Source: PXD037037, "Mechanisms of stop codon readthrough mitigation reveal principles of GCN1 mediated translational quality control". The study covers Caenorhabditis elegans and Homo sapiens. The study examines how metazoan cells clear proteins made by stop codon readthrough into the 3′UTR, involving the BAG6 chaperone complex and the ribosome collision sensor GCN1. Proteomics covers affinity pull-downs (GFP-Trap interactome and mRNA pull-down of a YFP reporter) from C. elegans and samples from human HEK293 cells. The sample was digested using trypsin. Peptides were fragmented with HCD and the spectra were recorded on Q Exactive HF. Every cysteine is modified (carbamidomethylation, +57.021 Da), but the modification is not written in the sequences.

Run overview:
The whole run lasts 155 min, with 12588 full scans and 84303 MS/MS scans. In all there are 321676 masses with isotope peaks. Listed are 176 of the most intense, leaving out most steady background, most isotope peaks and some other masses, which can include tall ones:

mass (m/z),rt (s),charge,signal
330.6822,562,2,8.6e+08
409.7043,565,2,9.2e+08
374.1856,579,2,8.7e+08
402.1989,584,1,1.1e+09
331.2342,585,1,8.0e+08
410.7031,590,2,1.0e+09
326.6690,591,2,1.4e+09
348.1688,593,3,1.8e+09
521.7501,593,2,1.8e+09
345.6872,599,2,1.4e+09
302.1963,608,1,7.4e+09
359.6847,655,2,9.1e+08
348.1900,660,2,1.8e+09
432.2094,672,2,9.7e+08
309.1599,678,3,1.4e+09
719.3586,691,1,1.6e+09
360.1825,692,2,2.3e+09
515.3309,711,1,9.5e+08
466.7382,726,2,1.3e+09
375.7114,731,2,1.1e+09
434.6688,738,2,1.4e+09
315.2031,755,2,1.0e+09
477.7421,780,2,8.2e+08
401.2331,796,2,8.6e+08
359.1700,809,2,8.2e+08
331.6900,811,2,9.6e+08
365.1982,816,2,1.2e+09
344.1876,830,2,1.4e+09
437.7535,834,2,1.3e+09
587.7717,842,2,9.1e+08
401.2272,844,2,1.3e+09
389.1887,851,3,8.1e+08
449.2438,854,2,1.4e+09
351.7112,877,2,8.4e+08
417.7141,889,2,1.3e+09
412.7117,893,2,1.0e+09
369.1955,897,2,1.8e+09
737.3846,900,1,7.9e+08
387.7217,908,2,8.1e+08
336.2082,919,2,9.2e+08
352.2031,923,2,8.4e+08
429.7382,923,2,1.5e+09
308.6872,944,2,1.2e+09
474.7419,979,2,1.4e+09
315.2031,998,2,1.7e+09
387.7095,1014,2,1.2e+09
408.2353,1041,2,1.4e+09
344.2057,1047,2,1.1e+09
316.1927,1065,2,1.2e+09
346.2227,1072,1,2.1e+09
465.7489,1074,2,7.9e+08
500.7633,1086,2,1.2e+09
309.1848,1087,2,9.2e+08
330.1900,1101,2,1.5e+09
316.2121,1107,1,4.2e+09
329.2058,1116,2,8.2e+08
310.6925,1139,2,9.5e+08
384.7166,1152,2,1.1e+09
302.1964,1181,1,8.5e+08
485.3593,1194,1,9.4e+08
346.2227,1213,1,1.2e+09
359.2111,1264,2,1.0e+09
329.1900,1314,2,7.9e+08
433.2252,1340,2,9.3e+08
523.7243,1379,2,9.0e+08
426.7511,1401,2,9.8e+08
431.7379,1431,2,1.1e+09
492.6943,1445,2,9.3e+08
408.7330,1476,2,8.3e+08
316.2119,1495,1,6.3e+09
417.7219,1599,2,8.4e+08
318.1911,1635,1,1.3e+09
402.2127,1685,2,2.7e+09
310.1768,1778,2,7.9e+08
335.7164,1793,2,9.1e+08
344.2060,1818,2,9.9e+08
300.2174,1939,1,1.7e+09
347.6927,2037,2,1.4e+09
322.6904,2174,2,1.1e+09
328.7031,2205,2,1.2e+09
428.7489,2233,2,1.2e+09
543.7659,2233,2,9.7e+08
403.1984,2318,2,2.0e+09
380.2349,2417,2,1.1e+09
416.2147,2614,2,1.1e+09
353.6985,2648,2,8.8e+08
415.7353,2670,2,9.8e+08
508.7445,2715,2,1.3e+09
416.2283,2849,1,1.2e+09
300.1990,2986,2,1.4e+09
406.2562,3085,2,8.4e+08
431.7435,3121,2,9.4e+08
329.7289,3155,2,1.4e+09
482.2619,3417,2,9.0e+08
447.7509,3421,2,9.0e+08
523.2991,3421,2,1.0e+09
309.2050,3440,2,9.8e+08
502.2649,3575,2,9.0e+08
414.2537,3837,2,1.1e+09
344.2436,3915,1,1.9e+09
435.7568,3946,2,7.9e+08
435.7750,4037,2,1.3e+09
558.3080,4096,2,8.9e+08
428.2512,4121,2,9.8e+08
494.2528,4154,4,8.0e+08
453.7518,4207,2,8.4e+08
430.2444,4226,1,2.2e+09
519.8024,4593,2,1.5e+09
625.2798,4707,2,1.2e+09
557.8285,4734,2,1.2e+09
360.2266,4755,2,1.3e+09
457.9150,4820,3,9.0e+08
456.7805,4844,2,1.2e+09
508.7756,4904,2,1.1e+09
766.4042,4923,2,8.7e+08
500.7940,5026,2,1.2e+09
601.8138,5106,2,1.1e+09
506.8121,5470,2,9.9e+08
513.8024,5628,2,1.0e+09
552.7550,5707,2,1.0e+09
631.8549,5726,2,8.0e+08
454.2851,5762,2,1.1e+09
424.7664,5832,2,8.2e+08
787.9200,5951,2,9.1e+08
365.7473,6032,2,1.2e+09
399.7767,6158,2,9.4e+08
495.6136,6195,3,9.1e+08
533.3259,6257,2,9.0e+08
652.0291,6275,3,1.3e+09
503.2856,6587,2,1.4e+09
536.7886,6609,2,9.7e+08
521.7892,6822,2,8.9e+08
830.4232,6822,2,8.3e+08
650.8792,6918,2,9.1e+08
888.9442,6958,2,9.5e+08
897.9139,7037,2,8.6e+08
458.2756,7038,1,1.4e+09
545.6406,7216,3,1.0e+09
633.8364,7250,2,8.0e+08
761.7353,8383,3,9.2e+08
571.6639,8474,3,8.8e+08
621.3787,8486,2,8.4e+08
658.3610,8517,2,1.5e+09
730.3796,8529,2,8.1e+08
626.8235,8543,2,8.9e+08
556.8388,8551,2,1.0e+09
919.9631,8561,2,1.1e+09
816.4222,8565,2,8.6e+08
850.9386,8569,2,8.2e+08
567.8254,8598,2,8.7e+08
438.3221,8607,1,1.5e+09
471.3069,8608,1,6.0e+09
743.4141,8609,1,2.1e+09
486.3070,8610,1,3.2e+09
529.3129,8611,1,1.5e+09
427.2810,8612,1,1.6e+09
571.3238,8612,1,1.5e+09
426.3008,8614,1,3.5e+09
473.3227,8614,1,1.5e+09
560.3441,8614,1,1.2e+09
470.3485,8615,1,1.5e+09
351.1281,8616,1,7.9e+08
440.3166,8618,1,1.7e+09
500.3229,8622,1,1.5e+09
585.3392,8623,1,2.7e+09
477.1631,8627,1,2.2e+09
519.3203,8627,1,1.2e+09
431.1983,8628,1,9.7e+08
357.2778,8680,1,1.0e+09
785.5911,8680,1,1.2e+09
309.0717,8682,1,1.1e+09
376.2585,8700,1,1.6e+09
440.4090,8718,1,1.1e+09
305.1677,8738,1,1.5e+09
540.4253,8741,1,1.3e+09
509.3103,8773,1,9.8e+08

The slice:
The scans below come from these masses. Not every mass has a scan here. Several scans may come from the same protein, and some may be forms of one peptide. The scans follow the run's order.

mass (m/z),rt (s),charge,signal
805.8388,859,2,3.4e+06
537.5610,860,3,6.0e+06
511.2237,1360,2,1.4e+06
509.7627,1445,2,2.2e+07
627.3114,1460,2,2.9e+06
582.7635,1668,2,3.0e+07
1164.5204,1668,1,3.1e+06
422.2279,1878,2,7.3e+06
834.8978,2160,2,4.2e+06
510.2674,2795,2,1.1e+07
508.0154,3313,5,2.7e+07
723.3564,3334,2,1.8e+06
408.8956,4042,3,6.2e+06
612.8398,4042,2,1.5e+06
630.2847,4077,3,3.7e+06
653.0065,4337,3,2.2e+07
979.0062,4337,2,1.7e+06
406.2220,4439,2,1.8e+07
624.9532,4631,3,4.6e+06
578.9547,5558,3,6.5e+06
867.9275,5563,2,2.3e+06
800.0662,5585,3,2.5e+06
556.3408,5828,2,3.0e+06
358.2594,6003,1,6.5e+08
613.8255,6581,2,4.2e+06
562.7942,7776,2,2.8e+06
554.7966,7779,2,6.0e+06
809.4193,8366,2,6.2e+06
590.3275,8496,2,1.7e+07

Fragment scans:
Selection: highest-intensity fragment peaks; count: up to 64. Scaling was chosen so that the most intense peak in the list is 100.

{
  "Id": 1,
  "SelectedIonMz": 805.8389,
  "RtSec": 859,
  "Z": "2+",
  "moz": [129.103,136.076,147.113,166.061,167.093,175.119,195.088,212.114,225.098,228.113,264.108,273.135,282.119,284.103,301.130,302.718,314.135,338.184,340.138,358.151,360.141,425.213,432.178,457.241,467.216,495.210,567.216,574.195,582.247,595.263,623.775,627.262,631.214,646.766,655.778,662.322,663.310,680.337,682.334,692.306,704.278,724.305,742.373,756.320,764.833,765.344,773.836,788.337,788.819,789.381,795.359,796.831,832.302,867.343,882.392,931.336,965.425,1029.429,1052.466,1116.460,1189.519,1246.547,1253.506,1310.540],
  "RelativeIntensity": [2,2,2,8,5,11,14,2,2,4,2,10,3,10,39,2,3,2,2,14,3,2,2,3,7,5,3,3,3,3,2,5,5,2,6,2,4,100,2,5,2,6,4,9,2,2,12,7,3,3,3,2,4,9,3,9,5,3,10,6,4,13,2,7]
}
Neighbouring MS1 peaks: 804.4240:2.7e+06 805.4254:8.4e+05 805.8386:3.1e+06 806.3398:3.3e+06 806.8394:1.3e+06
First choice: YHGHSM[+15.9949]SDPGTSYR (99%)
Source protein: Probable pyruvate dehydrogenase E1 component subunit alpha, mitochondrial (pdha-1, P52899)
Identified fragments: {"175.119": "y1", "338.184": "y2", "425.213": "y3", "680.337": "y6", "795.359": "y7", "882.392": "y8", "1029.429": "y9", "1116.460": "y10", "1253.506": "y11", "627.262": "y11^2", "1310.540": "y12", "655.778": "y12^2", "724.305": "y13^2", "301.130": "b2", "358.151": "b3", "495.210": "b4", "582.247": "b5", "931.336": "b8", "662.322": "y6-H2O", "663.310": "y6-NH3", "1052.466": "y10-CH4SO", "1189.519": "y11-CH4SO", "595.263": "y11-CH4SO^2", "1246.547": "y12-CH4SO", "623.775": "y12-CH4SO^2", "646.766": "y12-H2O^2", "692.306": "y13-CH4SO^2", "340.138": "b3-H2O", "867.343": "b8-CH4SO", "273.135": "a2", "467.216": "a4", "773.836": "prec-CH4SO^2", "796.831": "prec-H2O^2", "167.093": "internal HG-CO", "195.088": "internal HG", "225.098": "internal HS", "264.108": "internal GHS-H2O", "282.119": "internal GHS", "136.076": "Y immonium"}

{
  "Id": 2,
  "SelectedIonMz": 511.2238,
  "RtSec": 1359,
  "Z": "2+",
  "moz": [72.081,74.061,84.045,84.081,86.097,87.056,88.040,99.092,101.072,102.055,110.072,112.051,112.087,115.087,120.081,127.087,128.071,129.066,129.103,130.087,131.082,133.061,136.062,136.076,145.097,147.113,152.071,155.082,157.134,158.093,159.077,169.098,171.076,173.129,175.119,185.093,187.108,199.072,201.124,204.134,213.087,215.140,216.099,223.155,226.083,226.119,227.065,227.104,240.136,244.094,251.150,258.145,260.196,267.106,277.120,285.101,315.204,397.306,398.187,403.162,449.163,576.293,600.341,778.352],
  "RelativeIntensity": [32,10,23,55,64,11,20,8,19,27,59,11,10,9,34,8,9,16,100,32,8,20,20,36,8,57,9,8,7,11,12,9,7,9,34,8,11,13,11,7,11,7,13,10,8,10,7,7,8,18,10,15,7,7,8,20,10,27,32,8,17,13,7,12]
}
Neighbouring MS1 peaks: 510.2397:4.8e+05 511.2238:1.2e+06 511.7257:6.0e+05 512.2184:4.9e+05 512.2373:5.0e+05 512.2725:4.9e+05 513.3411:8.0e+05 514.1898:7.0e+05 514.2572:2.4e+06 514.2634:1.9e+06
First choice: NESDALCGR (90%)
Source protein: isoleucine--tRNA ligase (irs-2, Q7Z261)
Identified fragments: {"175.119": "y1", "576.293": "y5", "778.352": "y7", "244.094": "b2", "158.093": "y1-NH3", "226.083": "b2-H2O", "227.065": "b2-NH3", "87.056": "a1", "216.099": "a2", "84.045": "E-H2O immonium", "86.097": "L/I immonium", "88.040": "D immonium", "102.055": "E immonium", "112.087": "R-NH3 immonium"}

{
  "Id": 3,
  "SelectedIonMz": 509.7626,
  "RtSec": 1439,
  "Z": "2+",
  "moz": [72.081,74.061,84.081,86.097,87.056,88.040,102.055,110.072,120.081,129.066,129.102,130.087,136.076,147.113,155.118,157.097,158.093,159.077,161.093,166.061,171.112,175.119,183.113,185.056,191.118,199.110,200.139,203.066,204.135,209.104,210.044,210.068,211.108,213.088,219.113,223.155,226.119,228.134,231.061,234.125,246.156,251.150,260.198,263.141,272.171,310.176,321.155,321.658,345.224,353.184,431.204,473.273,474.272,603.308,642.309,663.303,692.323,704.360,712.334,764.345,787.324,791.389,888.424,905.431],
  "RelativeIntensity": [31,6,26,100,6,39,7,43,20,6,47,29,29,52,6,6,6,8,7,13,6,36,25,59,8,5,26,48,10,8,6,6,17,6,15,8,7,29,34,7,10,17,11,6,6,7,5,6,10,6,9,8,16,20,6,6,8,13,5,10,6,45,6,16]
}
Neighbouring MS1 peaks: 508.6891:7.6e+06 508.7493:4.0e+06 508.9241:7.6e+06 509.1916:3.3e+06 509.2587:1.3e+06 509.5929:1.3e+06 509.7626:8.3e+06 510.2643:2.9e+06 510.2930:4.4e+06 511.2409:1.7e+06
First choice: LNSTEEVAR (99%)
Source protein: Sjogren's syndrome/scleroderma autoantigen 1 (Autoantigen p27) (CELE_Y39A1A.3, G5EEN7)
Identified fragments: {"175.119": "y1", "246.156": "y2", "345.224": "y3", "474.272": "y4", "603.308": "y5", "704.360": "y6", "791.389": "y7", "905.431": "y8", "228.134": "b2", "158.093": "y1-NH3", "211.108": "b2-NH3", "200.139": "a2", "72.081": "V immonium", "74.061": "T immonium", "86.097": "L/I immonium", "87.056": "N immonium", "102.055": "E immonium"}

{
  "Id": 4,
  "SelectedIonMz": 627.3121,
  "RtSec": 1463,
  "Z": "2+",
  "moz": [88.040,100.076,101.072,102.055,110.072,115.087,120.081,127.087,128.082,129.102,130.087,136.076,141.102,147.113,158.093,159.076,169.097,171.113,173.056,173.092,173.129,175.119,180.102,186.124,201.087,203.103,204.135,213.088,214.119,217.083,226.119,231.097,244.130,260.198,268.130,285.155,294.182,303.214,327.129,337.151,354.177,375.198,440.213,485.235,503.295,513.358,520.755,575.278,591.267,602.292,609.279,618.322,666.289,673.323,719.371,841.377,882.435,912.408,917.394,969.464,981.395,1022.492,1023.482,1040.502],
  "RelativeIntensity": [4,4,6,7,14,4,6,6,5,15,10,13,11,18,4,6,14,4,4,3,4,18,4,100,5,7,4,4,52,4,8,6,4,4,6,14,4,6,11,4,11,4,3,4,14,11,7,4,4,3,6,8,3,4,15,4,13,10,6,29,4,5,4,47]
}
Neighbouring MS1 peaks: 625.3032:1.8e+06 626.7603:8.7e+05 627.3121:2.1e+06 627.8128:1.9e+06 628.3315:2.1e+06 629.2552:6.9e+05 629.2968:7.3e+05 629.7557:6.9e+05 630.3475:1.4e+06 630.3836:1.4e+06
First choice: NVASYTDAERK (99%)
Source protein: Probable elongation factor 1-beta/1-delta 1 (eef-1B.1, P34460)
Identified fragments: {"147.113": "y1", "303.214": "y2", "503.295": "y4", "618.322": "y5", "719.371": "y6", "882.435": "y7", "969.464": "y8", "485.235": "y8^2", "1040.502": "y9", "520.755": "y9^2", "214.119": "b2", "285.155": "b3", "129.102": "y1-H2O", "130.087": "y1-NH3", "1022.492": "y9-H2O", "1023.482": "y9-NH3", "268.130": "b3-NH3", "354.177": "b4-H2O", "186.124": "a2", "159.076": "internal AS", "171.113": "internal VA", "173.092": "internal AE-CO", "201.087": "internal AE", "217.083": "internal TD", "88.040": "D immonium", "102.055": "E immonium", "136.076": "Y immonium"}

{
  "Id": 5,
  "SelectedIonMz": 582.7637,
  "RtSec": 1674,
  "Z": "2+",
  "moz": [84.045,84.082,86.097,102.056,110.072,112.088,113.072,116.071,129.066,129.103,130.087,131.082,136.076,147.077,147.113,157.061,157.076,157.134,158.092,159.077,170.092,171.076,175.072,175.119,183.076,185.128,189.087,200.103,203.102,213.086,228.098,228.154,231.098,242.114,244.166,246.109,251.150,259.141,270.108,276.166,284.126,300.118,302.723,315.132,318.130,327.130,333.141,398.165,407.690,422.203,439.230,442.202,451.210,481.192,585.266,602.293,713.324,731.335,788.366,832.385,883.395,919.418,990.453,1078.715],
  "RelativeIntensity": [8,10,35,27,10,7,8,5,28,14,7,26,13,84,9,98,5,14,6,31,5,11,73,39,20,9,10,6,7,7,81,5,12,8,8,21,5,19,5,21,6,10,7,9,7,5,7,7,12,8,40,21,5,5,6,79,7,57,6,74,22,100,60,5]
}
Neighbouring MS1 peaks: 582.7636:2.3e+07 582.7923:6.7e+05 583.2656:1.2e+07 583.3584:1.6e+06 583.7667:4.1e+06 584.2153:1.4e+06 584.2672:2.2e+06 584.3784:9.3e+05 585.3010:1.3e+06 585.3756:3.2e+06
First choice: SSASTEYYTR (99%)
Source protein: Probable pyruvate dehydrogenase E1 component subunit alpha, mitochondrial (pdha-1, P52899)
Identified fragments: {"175.119": "y1", "276.166": "y2", "439.230": "y3", "602.293": "y4", "731.335": "y5", "832.385": "y6", "919.418": "y7", "990.453": "y8", "175.072": "b2", "246.109": "b3", "333.141": "b4", "158.092": "y1-NH3", "259.141": "y2-NH3", "422.203": "y3-NH3", "585.266": "y4-NH3", "713.324": "y5-H2O", "407.690": "y6-H2O^2", "451.210": "y7-H2O^2", "157.061": "b2-H2O", "228.098": "b3-H2O", "315.132": "b4-H2O", "147.077": "a2", "131.082": "internal SA-CO", "159.077": "internal SA", "171.076": "internal ST-H2O", "189.087": "internal ST", "203.102": "internal TE-CO", "213.086": "internal TE-H2O", "231.098": "internal TE", "300.118": "internal STE-H2O", "318.130": "internal STE", "481.192": "internal STEY", "84.045": "E-H2O immonium", "102.056": "E immonium", "112.088": "R-NH3 immonium", "136.076": "Y immonium"}

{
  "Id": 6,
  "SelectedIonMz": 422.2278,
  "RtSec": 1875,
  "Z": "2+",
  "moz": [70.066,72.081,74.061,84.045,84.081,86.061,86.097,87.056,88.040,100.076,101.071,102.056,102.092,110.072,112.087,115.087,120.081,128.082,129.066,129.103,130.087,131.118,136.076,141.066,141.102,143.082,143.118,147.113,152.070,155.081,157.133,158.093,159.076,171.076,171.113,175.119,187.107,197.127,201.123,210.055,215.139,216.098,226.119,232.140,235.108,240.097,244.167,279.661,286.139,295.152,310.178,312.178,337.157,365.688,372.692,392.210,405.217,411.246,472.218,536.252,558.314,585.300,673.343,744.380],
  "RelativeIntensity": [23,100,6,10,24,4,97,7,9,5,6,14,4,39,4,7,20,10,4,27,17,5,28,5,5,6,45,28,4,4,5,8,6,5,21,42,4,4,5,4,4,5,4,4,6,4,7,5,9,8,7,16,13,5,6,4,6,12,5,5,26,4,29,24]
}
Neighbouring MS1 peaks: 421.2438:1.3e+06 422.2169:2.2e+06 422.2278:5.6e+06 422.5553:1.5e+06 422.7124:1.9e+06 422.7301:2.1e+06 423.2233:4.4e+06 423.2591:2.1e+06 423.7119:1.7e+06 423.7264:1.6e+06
First choice: VADFVHR (99%)
Source protein: Galectin (CELE_W04B5.3, Q9UA61)
Identified fragments: {"175.119": "y1", "312.178": "y2", "411.246": "y3", "558.314": "y4", "279.661": "y4^2", "673.343": "y5", "744.380": "y6", "372.692": "y6^2", "171.113": "b2", "286.139": "b3", "158.093": "y1-NH3", "295.152": "y2-NH3", "143.118": "a2", "72.081": "V immonium", "88.040": "D immonium", "110.072": "H immonium", "112.087": "R-NH3 immonium", "120.081": "F immonium"}

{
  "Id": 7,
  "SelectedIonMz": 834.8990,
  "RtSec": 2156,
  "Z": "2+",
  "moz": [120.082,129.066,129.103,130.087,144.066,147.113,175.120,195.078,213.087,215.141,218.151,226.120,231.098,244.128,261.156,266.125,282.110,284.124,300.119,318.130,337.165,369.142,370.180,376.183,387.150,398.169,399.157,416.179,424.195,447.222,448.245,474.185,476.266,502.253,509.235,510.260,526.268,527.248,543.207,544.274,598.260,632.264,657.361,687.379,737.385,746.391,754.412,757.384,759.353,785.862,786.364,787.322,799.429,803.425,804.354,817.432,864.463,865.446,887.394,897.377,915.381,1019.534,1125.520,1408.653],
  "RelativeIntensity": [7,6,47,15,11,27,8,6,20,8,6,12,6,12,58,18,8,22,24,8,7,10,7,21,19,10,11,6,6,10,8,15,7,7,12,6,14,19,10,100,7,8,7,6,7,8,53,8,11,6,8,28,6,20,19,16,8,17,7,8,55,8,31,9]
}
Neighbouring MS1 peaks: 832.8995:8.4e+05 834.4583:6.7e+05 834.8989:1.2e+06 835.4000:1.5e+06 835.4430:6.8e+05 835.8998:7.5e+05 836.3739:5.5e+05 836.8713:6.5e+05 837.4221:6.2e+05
First choice: [+42.0106]-TSSSSSAHQPLPADNK (99%)
Source protein: Prostaglandin reductase 2 (CELE_M106.3, Q0G840)
Identified fragments: {"147.113": "y1", "261.156": "y2", "376.183": "y3", "447.222": "y4", "544.274": "y5", "657.361": "y6", "754.412": "y7", "1019.534": "y9", "144.066": "b1", "231.098": "b2", "318.130": "b3", "787.322": "b8", "915.381": "b9", "1125.520": "b11", "1408.653": "b14", "129.103": "y1-H2O", "130.087": "y1-NH3", "244.128": "y2-NH3", "526.268": "y5-H2O", "527.248": "y5-NH3", "737.385": "y7-NH3", "864.463": "y8-H2O", "865.446": "y8-NH3", "213.087": "b2-H2O", "300.119": "b3-H2O", "387.150": "b4-H2O", "474.185": "b5-H2O", "897.377": "b9-H2O", "887.394": "a9", "226.120": "internal QP", "266.125": "internal HQ", "284.124": "internal PAD", "337.165": "internal AHQ", "398.169": "internal PADN", "424.195": "internal SAHQ", "476.266": "internal HQPL"}

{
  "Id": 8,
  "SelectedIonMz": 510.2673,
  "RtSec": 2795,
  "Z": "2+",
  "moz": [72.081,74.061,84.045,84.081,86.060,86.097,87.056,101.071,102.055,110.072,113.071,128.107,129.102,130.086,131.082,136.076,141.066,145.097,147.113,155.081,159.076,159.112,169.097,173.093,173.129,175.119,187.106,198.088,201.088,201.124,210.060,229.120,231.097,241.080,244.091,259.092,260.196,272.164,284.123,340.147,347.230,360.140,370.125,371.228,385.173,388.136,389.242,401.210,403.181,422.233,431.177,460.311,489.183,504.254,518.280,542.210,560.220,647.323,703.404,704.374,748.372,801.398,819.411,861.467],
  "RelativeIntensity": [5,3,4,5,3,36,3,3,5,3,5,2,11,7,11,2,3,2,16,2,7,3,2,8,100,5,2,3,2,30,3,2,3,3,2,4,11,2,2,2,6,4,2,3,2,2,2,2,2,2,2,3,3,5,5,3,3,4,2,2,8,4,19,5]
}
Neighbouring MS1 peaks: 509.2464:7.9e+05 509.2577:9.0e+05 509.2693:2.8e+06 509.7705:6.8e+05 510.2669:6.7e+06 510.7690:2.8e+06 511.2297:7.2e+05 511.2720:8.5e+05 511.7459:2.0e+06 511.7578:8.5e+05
First choice: SLATEEELK (99%)
Source protein: Probable pyruvate dehydrogenase E1 component subunit alpha, mitochondrial (pdha-1, P52899)
Identified fragments: {"147.113": "y1", "260.196": "y2", "389.242": "y3", "518.280": "y4", "647.323": "y5", "748.372": "y6", "819.411": "y7", "201.124": "b2", "272.164": "b3", "129.102": "y1-H2O", "130.086": "y1-NH3", "371.228": "y3-H2O", "801.398": "y7-H2O", "401.210": "y7-H2O^2", "173.129": "a2", "145.097": "internal AT-CO", "155.081": "internal AT-H2O", "173.093": "internal AT", "231.097": "internal TE", "241.080": "internal EE-H2O", "259.092": "internal EE", "360.140": "internal TEE", "370.125": "internal EEE-H2O", "388.136": "internal EEE", "431.177": "internal ATEE", "489.183": "internal TEEE", "74.061": "T immonium", "84.045": "E-H2O immonium", "84.081": "K-NH3 immonium", "86.097": "L/I immonium", "102.055": "E immonium"}

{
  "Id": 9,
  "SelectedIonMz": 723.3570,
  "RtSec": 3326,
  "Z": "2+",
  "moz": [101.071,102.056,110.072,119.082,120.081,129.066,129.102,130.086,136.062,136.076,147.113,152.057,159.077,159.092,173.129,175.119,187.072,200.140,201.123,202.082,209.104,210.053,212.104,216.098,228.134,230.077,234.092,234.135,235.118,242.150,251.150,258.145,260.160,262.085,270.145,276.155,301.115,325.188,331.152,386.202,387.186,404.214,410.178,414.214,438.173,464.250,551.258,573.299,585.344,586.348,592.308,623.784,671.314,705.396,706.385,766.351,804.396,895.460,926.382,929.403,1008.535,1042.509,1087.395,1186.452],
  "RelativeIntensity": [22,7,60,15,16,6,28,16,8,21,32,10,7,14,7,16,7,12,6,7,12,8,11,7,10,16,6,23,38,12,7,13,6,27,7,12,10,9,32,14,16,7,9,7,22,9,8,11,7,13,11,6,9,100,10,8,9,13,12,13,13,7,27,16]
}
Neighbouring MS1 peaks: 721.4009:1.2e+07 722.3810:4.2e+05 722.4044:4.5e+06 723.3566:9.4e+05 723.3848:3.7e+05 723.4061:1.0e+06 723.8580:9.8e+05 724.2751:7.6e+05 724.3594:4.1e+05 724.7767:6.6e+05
First choice: NDAHLTNYIQEK (99%)
Source protein: Ferritin (ftn-1, O16453)
Identified fragments: {"147.113": "y1", "276.155": "y2", "404.214": "y3", "895.460": "y7", "1008.535": "y8", "573.299": "y9^2", "230.077": "b2", "301.115": "b3", "438.173": "b4", "551.258": "b5", "766.351": "b7", "929.403": "b8", "1042.509": "b9", "129.102": "y1-H2O", "130.086": "y1-NH3", "258.145": "y2-H2O", "386.202": "y3-H2O", "387.186": "y3-NH3", "202.082": "a2", "410.178": "a4", "101.071": "Q immonium", "102.056": "E immonium", "110.072": "H immonium", "136.076": "Y immonium"}

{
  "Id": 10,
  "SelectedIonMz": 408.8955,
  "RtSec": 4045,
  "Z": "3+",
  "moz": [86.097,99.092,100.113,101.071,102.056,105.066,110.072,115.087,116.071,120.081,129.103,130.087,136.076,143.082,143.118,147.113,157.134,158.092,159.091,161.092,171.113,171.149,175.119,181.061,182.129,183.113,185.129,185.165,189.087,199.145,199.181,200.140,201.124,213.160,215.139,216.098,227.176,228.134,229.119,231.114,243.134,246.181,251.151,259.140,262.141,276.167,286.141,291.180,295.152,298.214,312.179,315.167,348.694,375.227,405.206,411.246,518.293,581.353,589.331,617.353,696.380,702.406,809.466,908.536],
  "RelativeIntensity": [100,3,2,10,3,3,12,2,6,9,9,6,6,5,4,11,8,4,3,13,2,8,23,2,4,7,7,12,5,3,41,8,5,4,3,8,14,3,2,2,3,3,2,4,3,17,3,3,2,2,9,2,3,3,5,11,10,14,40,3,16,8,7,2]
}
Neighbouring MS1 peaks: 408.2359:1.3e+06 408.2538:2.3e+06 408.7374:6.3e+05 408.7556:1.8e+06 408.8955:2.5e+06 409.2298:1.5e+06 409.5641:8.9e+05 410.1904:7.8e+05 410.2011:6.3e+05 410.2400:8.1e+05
First choice: TSQVIDGLVHR (99%)
Source protein: Innexin-2 (inx-2, Q9U3K5)
Identified fragments: {"175.119": "y1", "312.179": "y2", "411.246": "y3", "581.353": "y5", "291.180": "y5^2", "696.380": "y6", "348.694": "y6^2", "809.466": "y7", "908.536": "y8", "189.087": "b2", "158.092": "y1-NH3", "295.152": "y2-NH3", "161.092": "a2", "143.118": "internal GL-CO", "171.113": "internal GL", "185.165": "internal VI-CO", "200.140": "internal QV-CO", "201.124": "internal ID-CO", "213.160": "internal VI", "216.098": "internal SQ", "228.134": "internal QV", "229.119": "internal ID", "286.141": "internal IDG", "315.167": "internal SQV", "86.097": "L/I immonium", "101.071": "Q immonium", "110.072": "H immonium"}

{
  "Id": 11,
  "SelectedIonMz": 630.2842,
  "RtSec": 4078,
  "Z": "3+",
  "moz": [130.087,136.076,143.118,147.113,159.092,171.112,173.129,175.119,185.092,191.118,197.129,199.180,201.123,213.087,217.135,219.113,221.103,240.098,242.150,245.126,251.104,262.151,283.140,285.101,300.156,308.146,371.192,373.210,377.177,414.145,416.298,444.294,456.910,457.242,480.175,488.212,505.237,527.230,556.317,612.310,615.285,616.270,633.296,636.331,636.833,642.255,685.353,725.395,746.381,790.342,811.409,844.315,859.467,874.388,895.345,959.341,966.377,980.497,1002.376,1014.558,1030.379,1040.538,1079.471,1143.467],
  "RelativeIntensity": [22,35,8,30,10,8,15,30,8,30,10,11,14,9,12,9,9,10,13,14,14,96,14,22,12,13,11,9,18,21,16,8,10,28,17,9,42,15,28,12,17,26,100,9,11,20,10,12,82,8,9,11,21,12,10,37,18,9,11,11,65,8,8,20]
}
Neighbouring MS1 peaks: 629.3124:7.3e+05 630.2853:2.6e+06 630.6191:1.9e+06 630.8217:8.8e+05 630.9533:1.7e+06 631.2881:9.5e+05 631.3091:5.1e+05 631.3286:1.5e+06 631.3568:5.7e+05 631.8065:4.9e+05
First choice: M[+15.9949]HELDSDDALLQQDSR (99%)
Source protein: Nicotinic receptor-associated protein 1 (gem-4, Q22422)
Identified fragments: {"175.119": "y1", "262.151": "y2", "377.177": "y3", "505.237": "y4", "633.296": "y5", "746.381": "y6", "859.467": "y7", "285.101": "b2", "414.145": "b3", "527.230": "b4", "642.255": "b5", "844.315": "b7", "959.341": "b8", "480.175": "b8^2", "1030.379": "b9", "1143.467": "b10", "245.126": "y2-NH3", "488.212": "y4-NH3", "615.285": "y5-H2O", "616.270": "y5-NH3", "308.146": "y5-H2O^2", "457.242": "y8-NH3^2", "221.103": "b2-CH4SO", "895.345": "b8-CH4SO", "966.377": "b9-CH4SO", "1079.471": "b10-CH4SO", "242.150": "internal LQ", "300.156": "internal DAL"}

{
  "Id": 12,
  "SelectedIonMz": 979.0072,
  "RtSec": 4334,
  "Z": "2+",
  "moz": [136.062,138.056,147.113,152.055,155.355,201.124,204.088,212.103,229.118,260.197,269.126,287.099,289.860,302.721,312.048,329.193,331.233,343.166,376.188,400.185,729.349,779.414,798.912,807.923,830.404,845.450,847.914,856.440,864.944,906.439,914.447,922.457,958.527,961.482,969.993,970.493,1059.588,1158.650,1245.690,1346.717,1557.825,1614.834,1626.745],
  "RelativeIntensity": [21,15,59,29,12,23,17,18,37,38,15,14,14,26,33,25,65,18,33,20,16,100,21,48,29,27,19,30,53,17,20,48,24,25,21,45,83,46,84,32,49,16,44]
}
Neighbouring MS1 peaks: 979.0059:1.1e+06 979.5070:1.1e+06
First choice: LDNGPNTSVTLNREDALK (99%)
Source protein: Probable pyruvate dehydrogenase E1 component subunit alpha, mitochondrial (pdha-1, P52899)
Identified fragments: {"147.113": "y1", "260.197": "y2", "331.233": "y3", "845.450": "y7", "958.527": "y8", "1059.588": "y9", "1158.650": "y10", "1245.690": "y11", "1346.717": "y12", "1557.825": "y14", "779.414": "y14^2", "1614.834": "y15", "807.923": "y15^2", "864.944": "y16^2", "922.457": "y17^2", "229.118": "b2", "343.166": "b3", "400.185": "b4", "1626.745": "b15", "798.912": "y15-H2O^2", "856.440": "y16-NH3^2", "201.124": "a2", "969.993": "prec-H2O^2", "970.493": "prec-NH3^2", "212.103": "internal PN", "269.126": "internal NGP", "287.099": "internal DNG"}

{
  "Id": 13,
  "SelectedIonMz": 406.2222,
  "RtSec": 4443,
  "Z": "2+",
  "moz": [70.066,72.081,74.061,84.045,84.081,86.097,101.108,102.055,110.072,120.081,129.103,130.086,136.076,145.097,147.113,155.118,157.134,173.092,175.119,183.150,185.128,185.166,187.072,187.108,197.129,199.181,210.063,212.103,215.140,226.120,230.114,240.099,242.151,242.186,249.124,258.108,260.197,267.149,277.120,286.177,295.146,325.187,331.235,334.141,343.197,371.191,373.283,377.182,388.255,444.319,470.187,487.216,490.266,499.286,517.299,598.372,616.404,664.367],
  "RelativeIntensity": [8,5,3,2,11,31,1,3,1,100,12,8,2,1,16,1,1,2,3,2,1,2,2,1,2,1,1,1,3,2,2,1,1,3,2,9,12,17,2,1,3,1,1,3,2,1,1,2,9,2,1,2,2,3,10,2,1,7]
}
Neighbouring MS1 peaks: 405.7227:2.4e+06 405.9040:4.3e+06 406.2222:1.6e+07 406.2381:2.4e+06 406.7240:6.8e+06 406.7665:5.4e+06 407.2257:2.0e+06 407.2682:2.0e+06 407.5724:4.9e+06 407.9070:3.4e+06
First choice: FFEGALK (99%)
Source protein: Innexin-2 (inx-2, Q9U3K5)
Identified fragments: {"147.113": "y1", "260.197": "y2", "331.235": "y3", "388.255": "y4", "517.299": "y5", "664.367": "y6", "295.146": "b2", "129.103": "y1-H2O", "130.086": "y1-NH3", "242.186": "y2-H2O", "499.286": "y5-H2O", "267.149": "a2", "157.134": "internal AL-CO", "185.128": "internal AL", "187.072": "internal EG", "240.099": "internal EGA-H2O", "242.151": "internal GAL", "249.124": "internal FE-CO", "258.108": "internal EGA", "277.120": "internal FE", "334.141": "internal FEG", "371.191": "internal EGAL", "84.045": "E-H2O immonium", "84.081": "K-NH3 immonium", "86.097": "L/I immonium", "101.108": "K immonium", "102.055": "E immonium", "120.081": "F immonium"}

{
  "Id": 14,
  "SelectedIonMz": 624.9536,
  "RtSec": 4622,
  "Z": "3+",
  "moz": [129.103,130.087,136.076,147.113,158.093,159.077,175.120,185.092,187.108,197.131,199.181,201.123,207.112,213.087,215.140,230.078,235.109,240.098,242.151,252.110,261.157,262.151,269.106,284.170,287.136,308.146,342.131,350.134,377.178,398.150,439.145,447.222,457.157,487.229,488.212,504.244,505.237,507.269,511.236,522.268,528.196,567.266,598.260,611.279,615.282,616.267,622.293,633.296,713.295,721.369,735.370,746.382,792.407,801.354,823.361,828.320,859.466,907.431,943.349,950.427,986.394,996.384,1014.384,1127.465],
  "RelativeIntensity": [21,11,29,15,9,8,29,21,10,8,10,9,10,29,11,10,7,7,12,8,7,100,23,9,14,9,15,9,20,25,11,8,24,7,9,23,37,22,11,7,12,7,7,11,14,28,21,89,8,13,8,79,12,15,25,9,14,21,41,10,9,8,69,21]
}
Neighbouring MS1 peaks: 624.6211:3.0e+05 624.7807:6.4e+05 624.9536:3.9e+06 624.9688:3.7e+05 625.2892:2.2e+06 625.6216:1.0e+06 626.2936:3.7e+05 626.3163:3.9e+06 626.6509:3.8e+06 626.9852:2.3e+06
Compared with scan 11, the neutral mass is about 15.99 Da lighter. The peaks in common include scan 11's y1, y2, y3, y4, y5, y6 and y7. Shifted by that mass: that scan's b2 to 269.106, b3 to 398.150, b4 to 511.236, b7 to 828.320, b8 to 943.349.
First choice: MHELDSDDALLQQDSR (99%)
Source protein: Nicotinic receptor-associated protein 1 (gem-4, Q22422)
Identified fragments: {"175.120": "y1", "262.151": "y2", "377.178": "y3", "505.237": "y4", "633.296": "y5", "746.382": "y6", "859.466": "y7", "269.106": "b2", "398.150": "b3", "511.236": "b4", "713.295": "b6", "828.320": "b7", "943.349": "b8", "1014.384": "b9", "1127.465": "b10", "158.093": "y1-NH3", "487.229": "y4-H2O", "488.212": "y4-NH3", "615.282": "y5-H2O", "616.267": "y5-NH3", "308.146": "y5-H2O^2", "996.384": "b9-H2O", "986.394": "a9", "242.151": "internal LQ"}

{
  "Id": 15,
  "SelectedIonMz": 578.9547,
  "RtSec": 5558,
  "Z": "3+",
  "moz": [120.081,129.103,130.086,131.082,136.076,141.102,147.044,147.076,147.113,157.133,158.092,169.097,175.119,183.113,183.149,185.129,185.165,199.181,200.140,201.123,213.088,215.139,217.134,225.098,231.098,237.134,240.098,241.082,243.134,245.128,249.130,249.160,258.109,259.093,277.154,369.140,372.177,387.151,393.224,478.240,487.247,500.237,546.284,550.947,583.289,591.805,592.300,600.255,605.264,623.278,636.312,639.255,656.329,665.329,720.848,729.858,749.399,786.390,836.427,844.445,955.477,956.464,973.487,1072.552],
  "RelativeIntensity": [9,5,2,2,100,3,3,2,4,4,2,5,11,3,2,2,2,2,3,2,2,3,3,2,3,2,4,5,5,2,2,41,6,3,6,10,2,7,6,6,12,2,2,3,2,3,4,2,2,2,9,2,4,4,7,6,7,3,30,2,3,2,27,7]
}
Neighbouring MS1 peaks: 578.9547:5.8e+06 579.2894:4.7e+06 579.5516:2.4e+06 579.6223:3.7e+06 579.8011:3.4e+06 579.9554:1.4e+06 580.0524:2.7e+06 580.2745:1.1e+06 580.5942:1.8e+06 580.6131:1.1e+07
First choice: YLEEQVHSINEFAR (99%)
Source protein: Ferritin (ftn-1, O16453)
Identified fragments: {"175.119": "y1", "393.224": "y3", "636.312": "y5", "749.399": "y6", "836.427": "y7", "973.487": "y8", "487.247": "y8^2", "1072.552": "y9", "665.329": "y11^2", "729.858": "y12^2", "786.390": "y13^2", "277.154": "b2", "158.092": "y1-NH3", "955.477": "y8-H2O", "956.464": "y8-NH3", "478.240": "y8-H2O^2", "591.805": "y10-H2O^2", "592.300": "y10-NH3^2", "656.329": "y11-H2O^2", "720.848": "y12-H2O^2", "249.160": "a2", "183.113": "internal SI-H2O", "201.123": "internal SI", "215.139": "internal LE-CO", "225.098": "internal HS", "231.098": "internal EE-CO", "237.134": "internal VH", "240.098": "internal EQ-H2O", "241.082": "internal EE-H2O", "243.134": "internal LE", "258.109": "internal EQ", "259.093": "internal EE", "369.140": "internal EEQ-H2O", "372.177": "internal LEE", "387.151": "internal EEQ", "500.237": "internal LEEQ", "120.081": "F immonium", "136.076": "Y immonium"}

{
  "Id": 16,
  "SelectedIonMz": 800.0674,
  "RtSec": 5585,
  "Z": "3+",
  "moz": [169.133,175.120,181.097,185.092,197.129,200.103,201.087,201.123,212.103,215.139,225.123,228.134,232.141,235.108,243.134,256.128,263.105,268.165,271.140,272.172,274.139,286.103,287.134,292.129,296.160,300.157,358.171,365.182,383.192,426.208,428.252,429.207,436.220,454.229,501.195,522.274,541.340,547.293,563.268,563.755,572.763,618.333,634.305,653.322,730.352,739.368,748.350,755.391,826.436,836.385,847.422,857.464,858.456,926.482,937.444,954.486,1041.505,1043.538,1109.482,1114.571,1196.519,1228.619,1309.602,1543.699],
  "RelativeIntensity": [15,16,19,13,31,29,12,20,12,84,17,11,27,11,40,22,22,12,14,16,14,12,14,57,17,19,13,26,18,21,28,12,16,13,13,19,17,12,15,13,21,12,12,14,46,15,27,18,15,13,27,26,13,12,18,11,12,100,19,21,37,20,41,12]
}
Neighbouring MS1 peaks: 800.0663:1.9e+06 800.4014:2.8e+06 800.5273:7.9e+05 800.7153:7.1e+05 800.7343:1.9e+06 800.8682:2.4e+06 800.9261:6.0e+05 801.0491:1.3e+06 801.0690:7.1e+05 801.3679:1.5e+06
First choice: ELASAQAALDAENAPVVNAHHAQA (90%)
Source protein: Secreted protein (CELE_F59B1.2, O61880)
Identified fragments: {"426.208": "y4", "563.268": "y5", "634.305": "y6", "748.350": "y7", "847.422": "y8", "1043.538": "y10", "522.274": "y10^2", "1114.571": "y11", "1228.619": "y12", "1543.699": "y15", "243.134": "b2", "1041.505": "b11", "200.103": "y2-H2O", "201.087": "y2-NH3", "271.140": "y3-H2O", "225.123": "b2-H2O", "296.160": "b3-H2O", "383.192": "b4-H2O", "454.229": "b5-H2O", "653.322": "b7-H2O", "215.139": "a2", "268.165": "internal APV", "287.134": "internal SAQ", "300.157": "internal ALD", "358.171": "internal ASAQ", "618.333": "internal PVVNAH"}

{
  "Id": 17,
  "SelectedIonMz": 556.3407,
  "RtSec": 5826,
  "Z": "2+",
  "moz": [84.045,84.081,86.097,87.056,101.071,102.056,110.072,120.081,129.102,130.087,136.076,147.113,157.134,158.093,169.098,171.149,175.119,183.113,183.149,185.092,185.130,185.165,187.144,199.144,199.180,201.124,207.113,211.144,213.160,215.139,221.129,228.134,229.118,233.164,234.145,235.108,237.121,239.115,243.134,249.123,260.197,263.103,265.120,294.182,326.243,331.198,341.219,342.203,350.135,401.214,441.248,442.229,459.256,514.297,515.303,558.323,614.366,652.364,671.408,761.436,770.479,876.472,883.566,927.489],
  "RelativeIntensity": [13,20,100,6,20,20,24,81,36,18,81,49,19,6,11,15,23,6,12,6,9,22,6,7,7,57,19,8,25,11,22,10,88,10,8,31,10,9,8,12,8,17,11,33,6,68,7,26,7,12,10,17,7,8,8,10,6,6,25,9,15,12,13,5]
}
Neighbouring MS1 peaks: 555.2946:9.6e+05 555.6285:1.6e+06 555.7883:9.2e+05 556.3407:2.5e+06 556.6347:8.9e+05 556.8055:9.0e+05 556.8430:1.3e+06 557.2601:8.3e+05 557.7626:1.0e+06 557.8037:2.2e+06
First choice: VELVLVQPSK (99%)
Source protein: Galectin (CELE_W04B5.3, Q9UA61)
Identified fragments: {"147.113": "y1", "234.145": "y2", "331.198": "y3", "459.256": "y4", "558.323": "y5", "671.408": "y6", "770.479": "y7", "883.566": "y8", "229.118": "b2", "342.203": "b3", "129.102": "y1-H2O", "130.087": "y1-NH3", "441.248": "y4-H2O", "442.229": "y4-NH3", "201.124": "a2", "326.243": "internal LVL", "341.219": "internal LVQ", "84.045": "E-H2O immonium", "84.081": "K-NH3 immonium", "86.097": "L/I immonium", "101.071": "Q immonium", "102.056": "E immonium"}

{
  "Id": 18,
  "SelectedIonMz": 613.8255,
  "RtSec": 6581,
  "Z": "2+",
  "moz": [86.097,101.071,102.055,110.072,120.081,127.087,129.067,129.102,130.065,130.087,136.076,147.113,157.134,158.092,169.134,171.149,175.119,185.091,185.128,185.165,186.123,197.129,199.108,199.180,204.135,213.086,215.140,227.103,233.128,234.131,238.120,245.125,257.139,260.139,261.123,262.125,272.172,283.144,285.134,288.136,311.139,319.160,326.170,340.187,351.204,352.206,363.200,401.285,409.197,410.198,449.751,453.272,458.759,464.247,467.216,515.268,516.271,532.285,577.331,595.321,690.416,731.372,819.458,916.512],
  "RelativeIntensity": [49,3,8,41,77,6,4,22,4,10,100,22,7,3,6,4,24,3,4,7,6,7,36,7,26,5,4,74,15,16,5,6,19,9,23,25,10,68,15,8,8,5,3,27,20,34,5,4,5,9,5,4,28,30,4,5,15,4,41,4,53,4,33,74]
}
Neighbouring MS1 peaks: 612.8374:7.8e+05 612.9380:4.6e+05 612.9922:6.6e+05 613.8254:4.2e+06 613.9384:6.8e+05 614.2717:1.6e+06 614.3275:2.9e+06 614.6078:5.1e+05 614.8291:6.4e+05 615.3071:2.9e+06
First choice: YFPEIITTSR (99%)
Source protein: Isochorismatase domain-containing protein 1 (marb-1, Q20062)
Identified fragments: {"175.119": "y1", "363.200": "y3", "464.247": "y4", "577.331": "y5", "690.416": "y6", "819.458": "y7", "916.512": "y8", "458.759": "y8^2", "311.139": "b2", "158.092": "y1-NH3", "245.125": "y2-NH3", "449.751": "y8-H2O^2", "283.144": "a2", "197.129": "internal IT-H2O", "199.108": "internal PE-CO", "215.140": "internal IT", "227.103": "internal PE", "340.187": "internal PEI", "453.272": "internal PEII", "86.097": "L/I immonium", "102.055": "E immonium", "120.081": "F immonium", "136.076": "Y immonium"}

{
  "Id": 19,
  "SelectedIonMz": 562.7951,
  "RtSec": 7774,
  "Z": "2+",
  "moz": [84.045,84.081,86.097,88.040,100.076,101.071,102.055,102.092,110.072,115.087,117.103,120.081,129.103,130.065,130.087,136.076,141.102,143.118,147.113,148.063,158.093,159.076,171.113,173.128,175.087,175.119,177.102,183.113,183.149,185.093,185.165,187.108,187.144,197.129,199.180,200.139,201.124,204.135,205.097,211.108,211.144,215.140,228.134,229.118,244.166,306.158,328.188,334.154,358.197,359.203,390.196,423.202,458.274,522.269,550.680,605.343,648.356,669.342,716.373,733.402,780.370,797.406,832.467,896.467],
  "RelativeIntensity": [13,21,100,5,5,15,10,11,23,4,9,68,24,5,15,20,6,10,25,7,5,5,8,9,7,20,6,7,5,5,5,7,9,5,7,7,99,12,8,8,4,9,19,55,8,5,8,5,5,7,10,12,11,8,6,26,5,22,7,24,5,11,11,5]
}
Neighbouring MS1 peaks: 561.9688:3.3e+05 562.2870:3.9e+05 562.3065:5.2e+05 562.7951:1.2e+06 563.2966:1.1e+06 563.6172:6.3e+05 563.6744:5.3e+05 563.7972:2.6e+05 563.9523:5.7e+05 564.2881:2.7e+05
First choice: DIVQFVTM[+15.9949]R (99%)
Source protein: Nicotinic receptor-associated protein 1 (gem-4, Q22422)
Identified fragments: {"175.119": "y1", "423.202": "y3", "522.269": "y4", "669.342": "y5", "797.406": "y6", "896.467": "y7", "229.118": "b2", "328.188": "b3", "158.093": "y1-NH3", "359.203": "y3-CH4SO", "458.274": "y4-CH4SO", "605.343": "y5-CH4SO", "733.402": "y6-CH4SO", "780.370": "y6-NH3", "390.196": "y6-H2O^2", "832.467": "y7-CH4SO", "211.108": "b2-H2O", "88.040": "a1", "201.124": "a2", "200.139": "internal VQ-CO", "228.134": "internal VQ", "84.045": "Q-NH3 immonium", "86.097": "L/I immonium", "101.071": "Q immonium", "120.081": "F immonium"}

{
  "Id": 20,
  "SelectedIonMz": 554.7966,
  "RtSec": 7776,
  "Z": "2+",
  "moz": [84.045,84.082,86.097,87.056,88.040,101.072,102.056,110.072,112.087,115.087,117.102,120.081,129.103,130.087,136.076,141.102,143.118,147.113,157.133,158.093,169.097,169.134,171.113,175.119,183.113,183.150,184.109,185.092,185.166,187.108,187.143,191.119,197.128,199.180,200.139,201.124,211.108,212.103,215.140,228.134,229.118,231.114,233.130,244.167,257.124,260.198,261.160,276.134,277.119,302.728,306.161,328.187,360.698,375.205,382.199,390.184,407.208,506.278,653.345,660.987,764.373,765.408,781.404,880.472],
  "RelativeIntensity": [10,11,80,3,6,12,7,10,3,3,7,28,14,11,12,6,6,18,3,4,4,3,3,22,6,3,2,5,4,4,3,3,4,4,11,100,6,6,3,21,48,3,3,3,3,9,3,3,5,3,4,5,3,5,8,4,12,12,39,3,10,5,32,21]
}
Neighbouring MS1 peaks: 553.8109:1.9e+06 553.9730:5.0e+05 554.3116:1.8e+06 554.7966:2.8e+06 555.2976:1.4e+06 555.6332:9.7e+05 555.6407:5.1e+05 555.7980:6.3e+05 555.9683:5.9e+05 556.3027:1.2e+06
Against scan 19, this peptide measures about 16.00 Da lighter. The peaks in common include that scan's b2, b3 and y1. Moved by the same mass: scan 19's y3 to 407.208, y4 to 506.278, y5 to 653.345, y6 to 781.404, y7 to 880.472.
First choice: DIVQFVTMR (99%)
Source protein: Nicotinic receptor-associated protein 1 (gem-4, Q22422)
Identified fragments: {"175.119": "y1", "306.161": "y2", "407.208": "y3", "506.278": "y4", "653.345": "y5", "781.404": "y6", "880.472": "y7", "229.118": "b2", "328.187": "b3", "158.093": "y1-NH3", "390.184": "y3-NH3", "764.373": "y6-NH3", "382.199": "y6-H2O^2", "211.108": "b2-H2O", "88.040": "a1", "201.124": "a2", "200.139": "internal VQ-CO", "228.134": "internal VQ", "276.134": "internal QF", "375.205": "internal VQF", "84.045": "Q-NH3 immonium", "86.097": "L/I immonium", "101.072": "Q immonium", "112.087": "R-NH3 immonium", "120.081": "F immonium"}

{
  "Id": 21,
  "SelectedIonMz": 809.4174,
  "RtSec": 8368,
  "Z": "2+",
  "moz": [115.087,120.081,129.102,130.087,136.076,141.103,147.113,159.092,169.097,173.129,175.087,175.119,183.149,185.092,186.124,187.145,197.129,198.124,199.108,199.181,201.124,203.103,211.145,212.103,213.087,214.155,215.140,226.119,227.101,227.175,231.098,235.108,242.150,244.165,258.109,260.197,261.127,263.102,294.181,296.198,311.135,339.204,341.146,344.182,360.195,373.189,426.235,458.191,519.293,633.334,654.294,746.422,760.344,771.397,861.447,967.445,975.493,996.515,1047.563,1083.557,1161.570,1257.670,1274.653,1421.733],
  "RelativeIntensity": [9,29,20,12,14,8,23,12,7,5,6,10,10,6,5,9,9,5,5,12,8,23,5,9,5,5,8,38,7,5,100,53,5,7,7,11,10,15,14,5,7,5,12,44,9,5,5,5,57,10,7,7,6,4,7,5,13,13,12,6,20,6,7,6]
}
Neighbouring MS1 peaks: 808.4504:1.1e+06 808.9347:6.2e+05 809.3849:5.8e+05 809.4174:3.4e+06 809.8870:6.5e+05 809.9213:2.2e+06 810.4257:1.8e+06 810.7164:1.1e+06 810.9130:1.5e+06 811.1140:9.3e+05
First choice: TEIIWNDLNPQFK (99%)
Source protein: Nicotinic receptor-associated protein 1 (gem-4, Q22422)
Identified fragments: {"147.113": "y1", "294.181": "y2", "519.293": "y4", "633.334": "y5", "746.422": "y6", "861.447": "y7", "975.493": "y8", "1161.570": "y9", "1274.653": "y10", "231.098": "b2", "344.182": "b3", "129.102": "y1-H2O", "130.087": "y1-NH3", "213.087": "b2-H2O", "203.103": "a2", "198.124": "internal PQ-CO", "199.181": "internal II-CO", "212.103": "internal NP", "226.119": "internal PQ", "227.175": "internal II", "373.189": "internal PQF", "120.081": "F immonium", "159.092": "W immonium"}

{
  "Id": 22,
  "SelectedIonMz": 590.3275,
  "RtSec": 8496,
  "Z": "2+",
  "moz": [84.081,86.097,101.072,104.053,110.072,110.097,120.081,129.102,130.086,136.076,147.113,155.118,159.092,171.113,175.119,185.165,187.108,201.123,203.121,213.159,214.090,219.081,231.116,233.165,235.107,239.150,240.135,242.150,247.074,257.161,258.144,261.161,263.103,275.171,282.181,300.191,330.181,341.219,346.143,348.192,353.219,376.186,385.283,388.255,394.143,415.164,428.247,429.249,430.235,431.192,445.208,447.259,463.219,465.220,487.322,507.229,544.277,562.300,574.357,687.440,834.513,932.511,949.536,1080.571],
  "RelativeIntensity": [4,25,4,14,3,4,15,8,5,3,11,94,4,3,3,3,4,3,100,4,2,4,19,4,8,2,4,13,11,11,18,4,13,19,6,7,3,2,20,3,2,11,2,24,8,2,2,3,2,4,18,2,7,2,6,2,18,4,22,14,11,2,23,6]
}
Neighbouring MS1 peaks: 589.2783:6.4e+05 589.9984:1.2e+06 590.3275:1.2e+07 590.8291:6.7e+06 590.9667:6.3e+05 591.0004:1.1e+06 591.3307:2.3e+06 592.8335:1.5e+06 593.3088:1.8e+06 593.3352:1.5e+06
First choice: VMDFLSVIQK (99%)
Source protein: Sjogren's syndrome/scleroderma autoantigen 1 (Autoantigen p27) (CELE_Y39A1A.3, G5EEN7)
Identified fragments: {"147.113": "y1", "275.171": "y2", "388.255": "y3", "487.322": "y4", "574.357": "y5", "687.440": "y6", "834.513": "y7", "949.536": "y8", "1080.571": "y9", "231.116": "b2", "346.143": "b3", "129.102": "y1-H2O", "130.086": "y1-NH3", "257.161": "y2-H2O", "258.144": "y2-NH3", "932.511": "y8-NH3", "203.121": "a2", "185.165": "internal VI-CO", "187.108": "internal SV", "201.123": "internal LS", "213.159": "internal VI", "219.081": "internal MD-CO", "233.165": "internal FL-CO", "235.107": "internal DF-CO", "242.150": "internal IQ", "247.074": "internal MD", "261.161": "internal FL", "263.103": "internal DF", "282.181": "internal LSV-H2O", "300.191": "internal LSV", "330.181": "internal FLS-H2O", "341.219": "internal VIQ", "348.192": "internal FLS", "376.186": "internal DFL", "394.143": "internal MDF", "428.247": "internal SVIQ", "447.259": "internal FLSV", "463.219": "internal DFLS", "507.229": "internal MDFL", "84.081": "K-NH3 immonium", "86.097": "L/I immonium", "101.072": "Q immonium", "104.053": "M immonium", "120.081": "F immonium"}

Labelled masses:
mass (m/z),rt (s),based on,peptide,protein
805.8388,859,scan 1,YHGHSM[+15.9949]SDPGTSYR,pdha-1
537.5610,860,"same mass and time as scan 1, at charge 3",YHGHSM[+15.9949]SDPGTSYR,pdha-1
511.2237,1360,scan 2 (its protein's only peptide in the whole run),NESDALCGR,irs-2 (rests on one peptide)
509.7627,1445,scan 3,LNSTEEVAR,Sjogren's syndrome/scleroderma autoantigen 1 (Autoantigen p27) (G5EEN7)
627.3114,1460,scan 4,NVASYTDAERK,eef-1B.1
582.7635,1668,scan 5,SSASTEYYTR,pdha-1
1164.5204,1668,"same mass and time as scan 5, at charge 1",SSASTEYYTR,pdha-1
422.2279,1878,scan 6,VADFVHR,Galectin (Q9UA61)
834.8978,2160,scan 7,[+42.0106]-TSSSSSAHQPLPADNK,Prostaglandin reductase 2 (Q0G840)
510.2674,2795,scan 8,SLATEEELK,pdha-1
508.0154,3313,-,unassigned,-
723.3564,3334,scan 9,NDAHLTNYIQEK,ftn-1
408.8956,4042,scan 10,TSQVIDGLVHR,inx-2
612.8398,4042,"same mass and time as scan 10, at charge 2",TSQVIDGLVHR,inx-2
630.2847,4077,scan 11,M[+15.9949]HELDSDDALLQQDSR,gem-4
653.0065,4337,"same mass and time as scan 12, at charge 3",LDNGPNTSVTLNREDALK,pdha-1
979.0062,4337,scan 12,LDNGPNTSVTLNREDALK,pdha-1
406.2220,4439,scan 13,FFEGALK,inx-2
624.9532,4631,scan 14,MHELDSDDALLQQDSR,gem-4
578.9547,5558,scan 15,YLEEQVHSINEFAR,ftn-1
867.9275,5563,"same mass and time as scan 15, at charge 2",YLEEQVHSINEFAR,ftn-1
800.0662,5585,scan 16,ELASAQAALDAENAPVVNAHHAQA,Secreted protein (O61880)
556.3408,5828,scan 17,VELVLVQPSK,Galectin (Q9UA61)
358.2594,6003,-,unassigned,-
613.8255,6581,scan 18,YFPEIITTSR,marb-1
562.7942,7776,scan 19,DIVQFVTM[+15.9949]R,gem-4
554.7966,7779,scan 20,DIVQFVTMR,gem-4
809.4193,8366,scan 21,TEIIWNDLNPQFK,gem-4
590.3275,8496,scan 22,VMDFLSVIQK,Sjogren's syndrome/scleroderma autoantigen 1 (Autoantigen p27) (G5EEN7)

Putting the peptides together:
- Scans 1, 5, 8 and 12: 4 peptides of Probable pyruvate dehydrogenase E1 component subunit alpha, mitochondrial (pdha-1, P52899). These scans cover residues 40-57, 230-239, 283-296 and 322-330 of its 397 residues.
- Scans 3 and 22: 2 peptides of Sjogren's syndrome/scleroderma autoantigen 1 (Autoantigen p27) (CELE_Y39A1A.3, G5EEN7). These scans cover residues 183-201 of its 211 residues.
- Scans 6 and 17: 2 peptides of Galectin (CELE_W04B5.3, Q9UA61). These scans cover residues 54-63 and 110-116 of its 426 residues.
- Scans 9 and 15: 2 peptides of Ferritin (ftn-1, O16453). These scans cover residues 121-146 of its 170 residues.
- Scans 10 and 13: 2 peptides of Innexin-2 (inx-2, Q9U3K5). These scans cover residues 142-148 and 347-357 of its 419 residues.
- Scans 11, 14, 19, 20 and 21: 3 peptides of Nicotinic receptor-associated protein 1 (gem-4, Q22422). These scans cover residues 73-85, 501-516 and 521-529 of its 625 residues.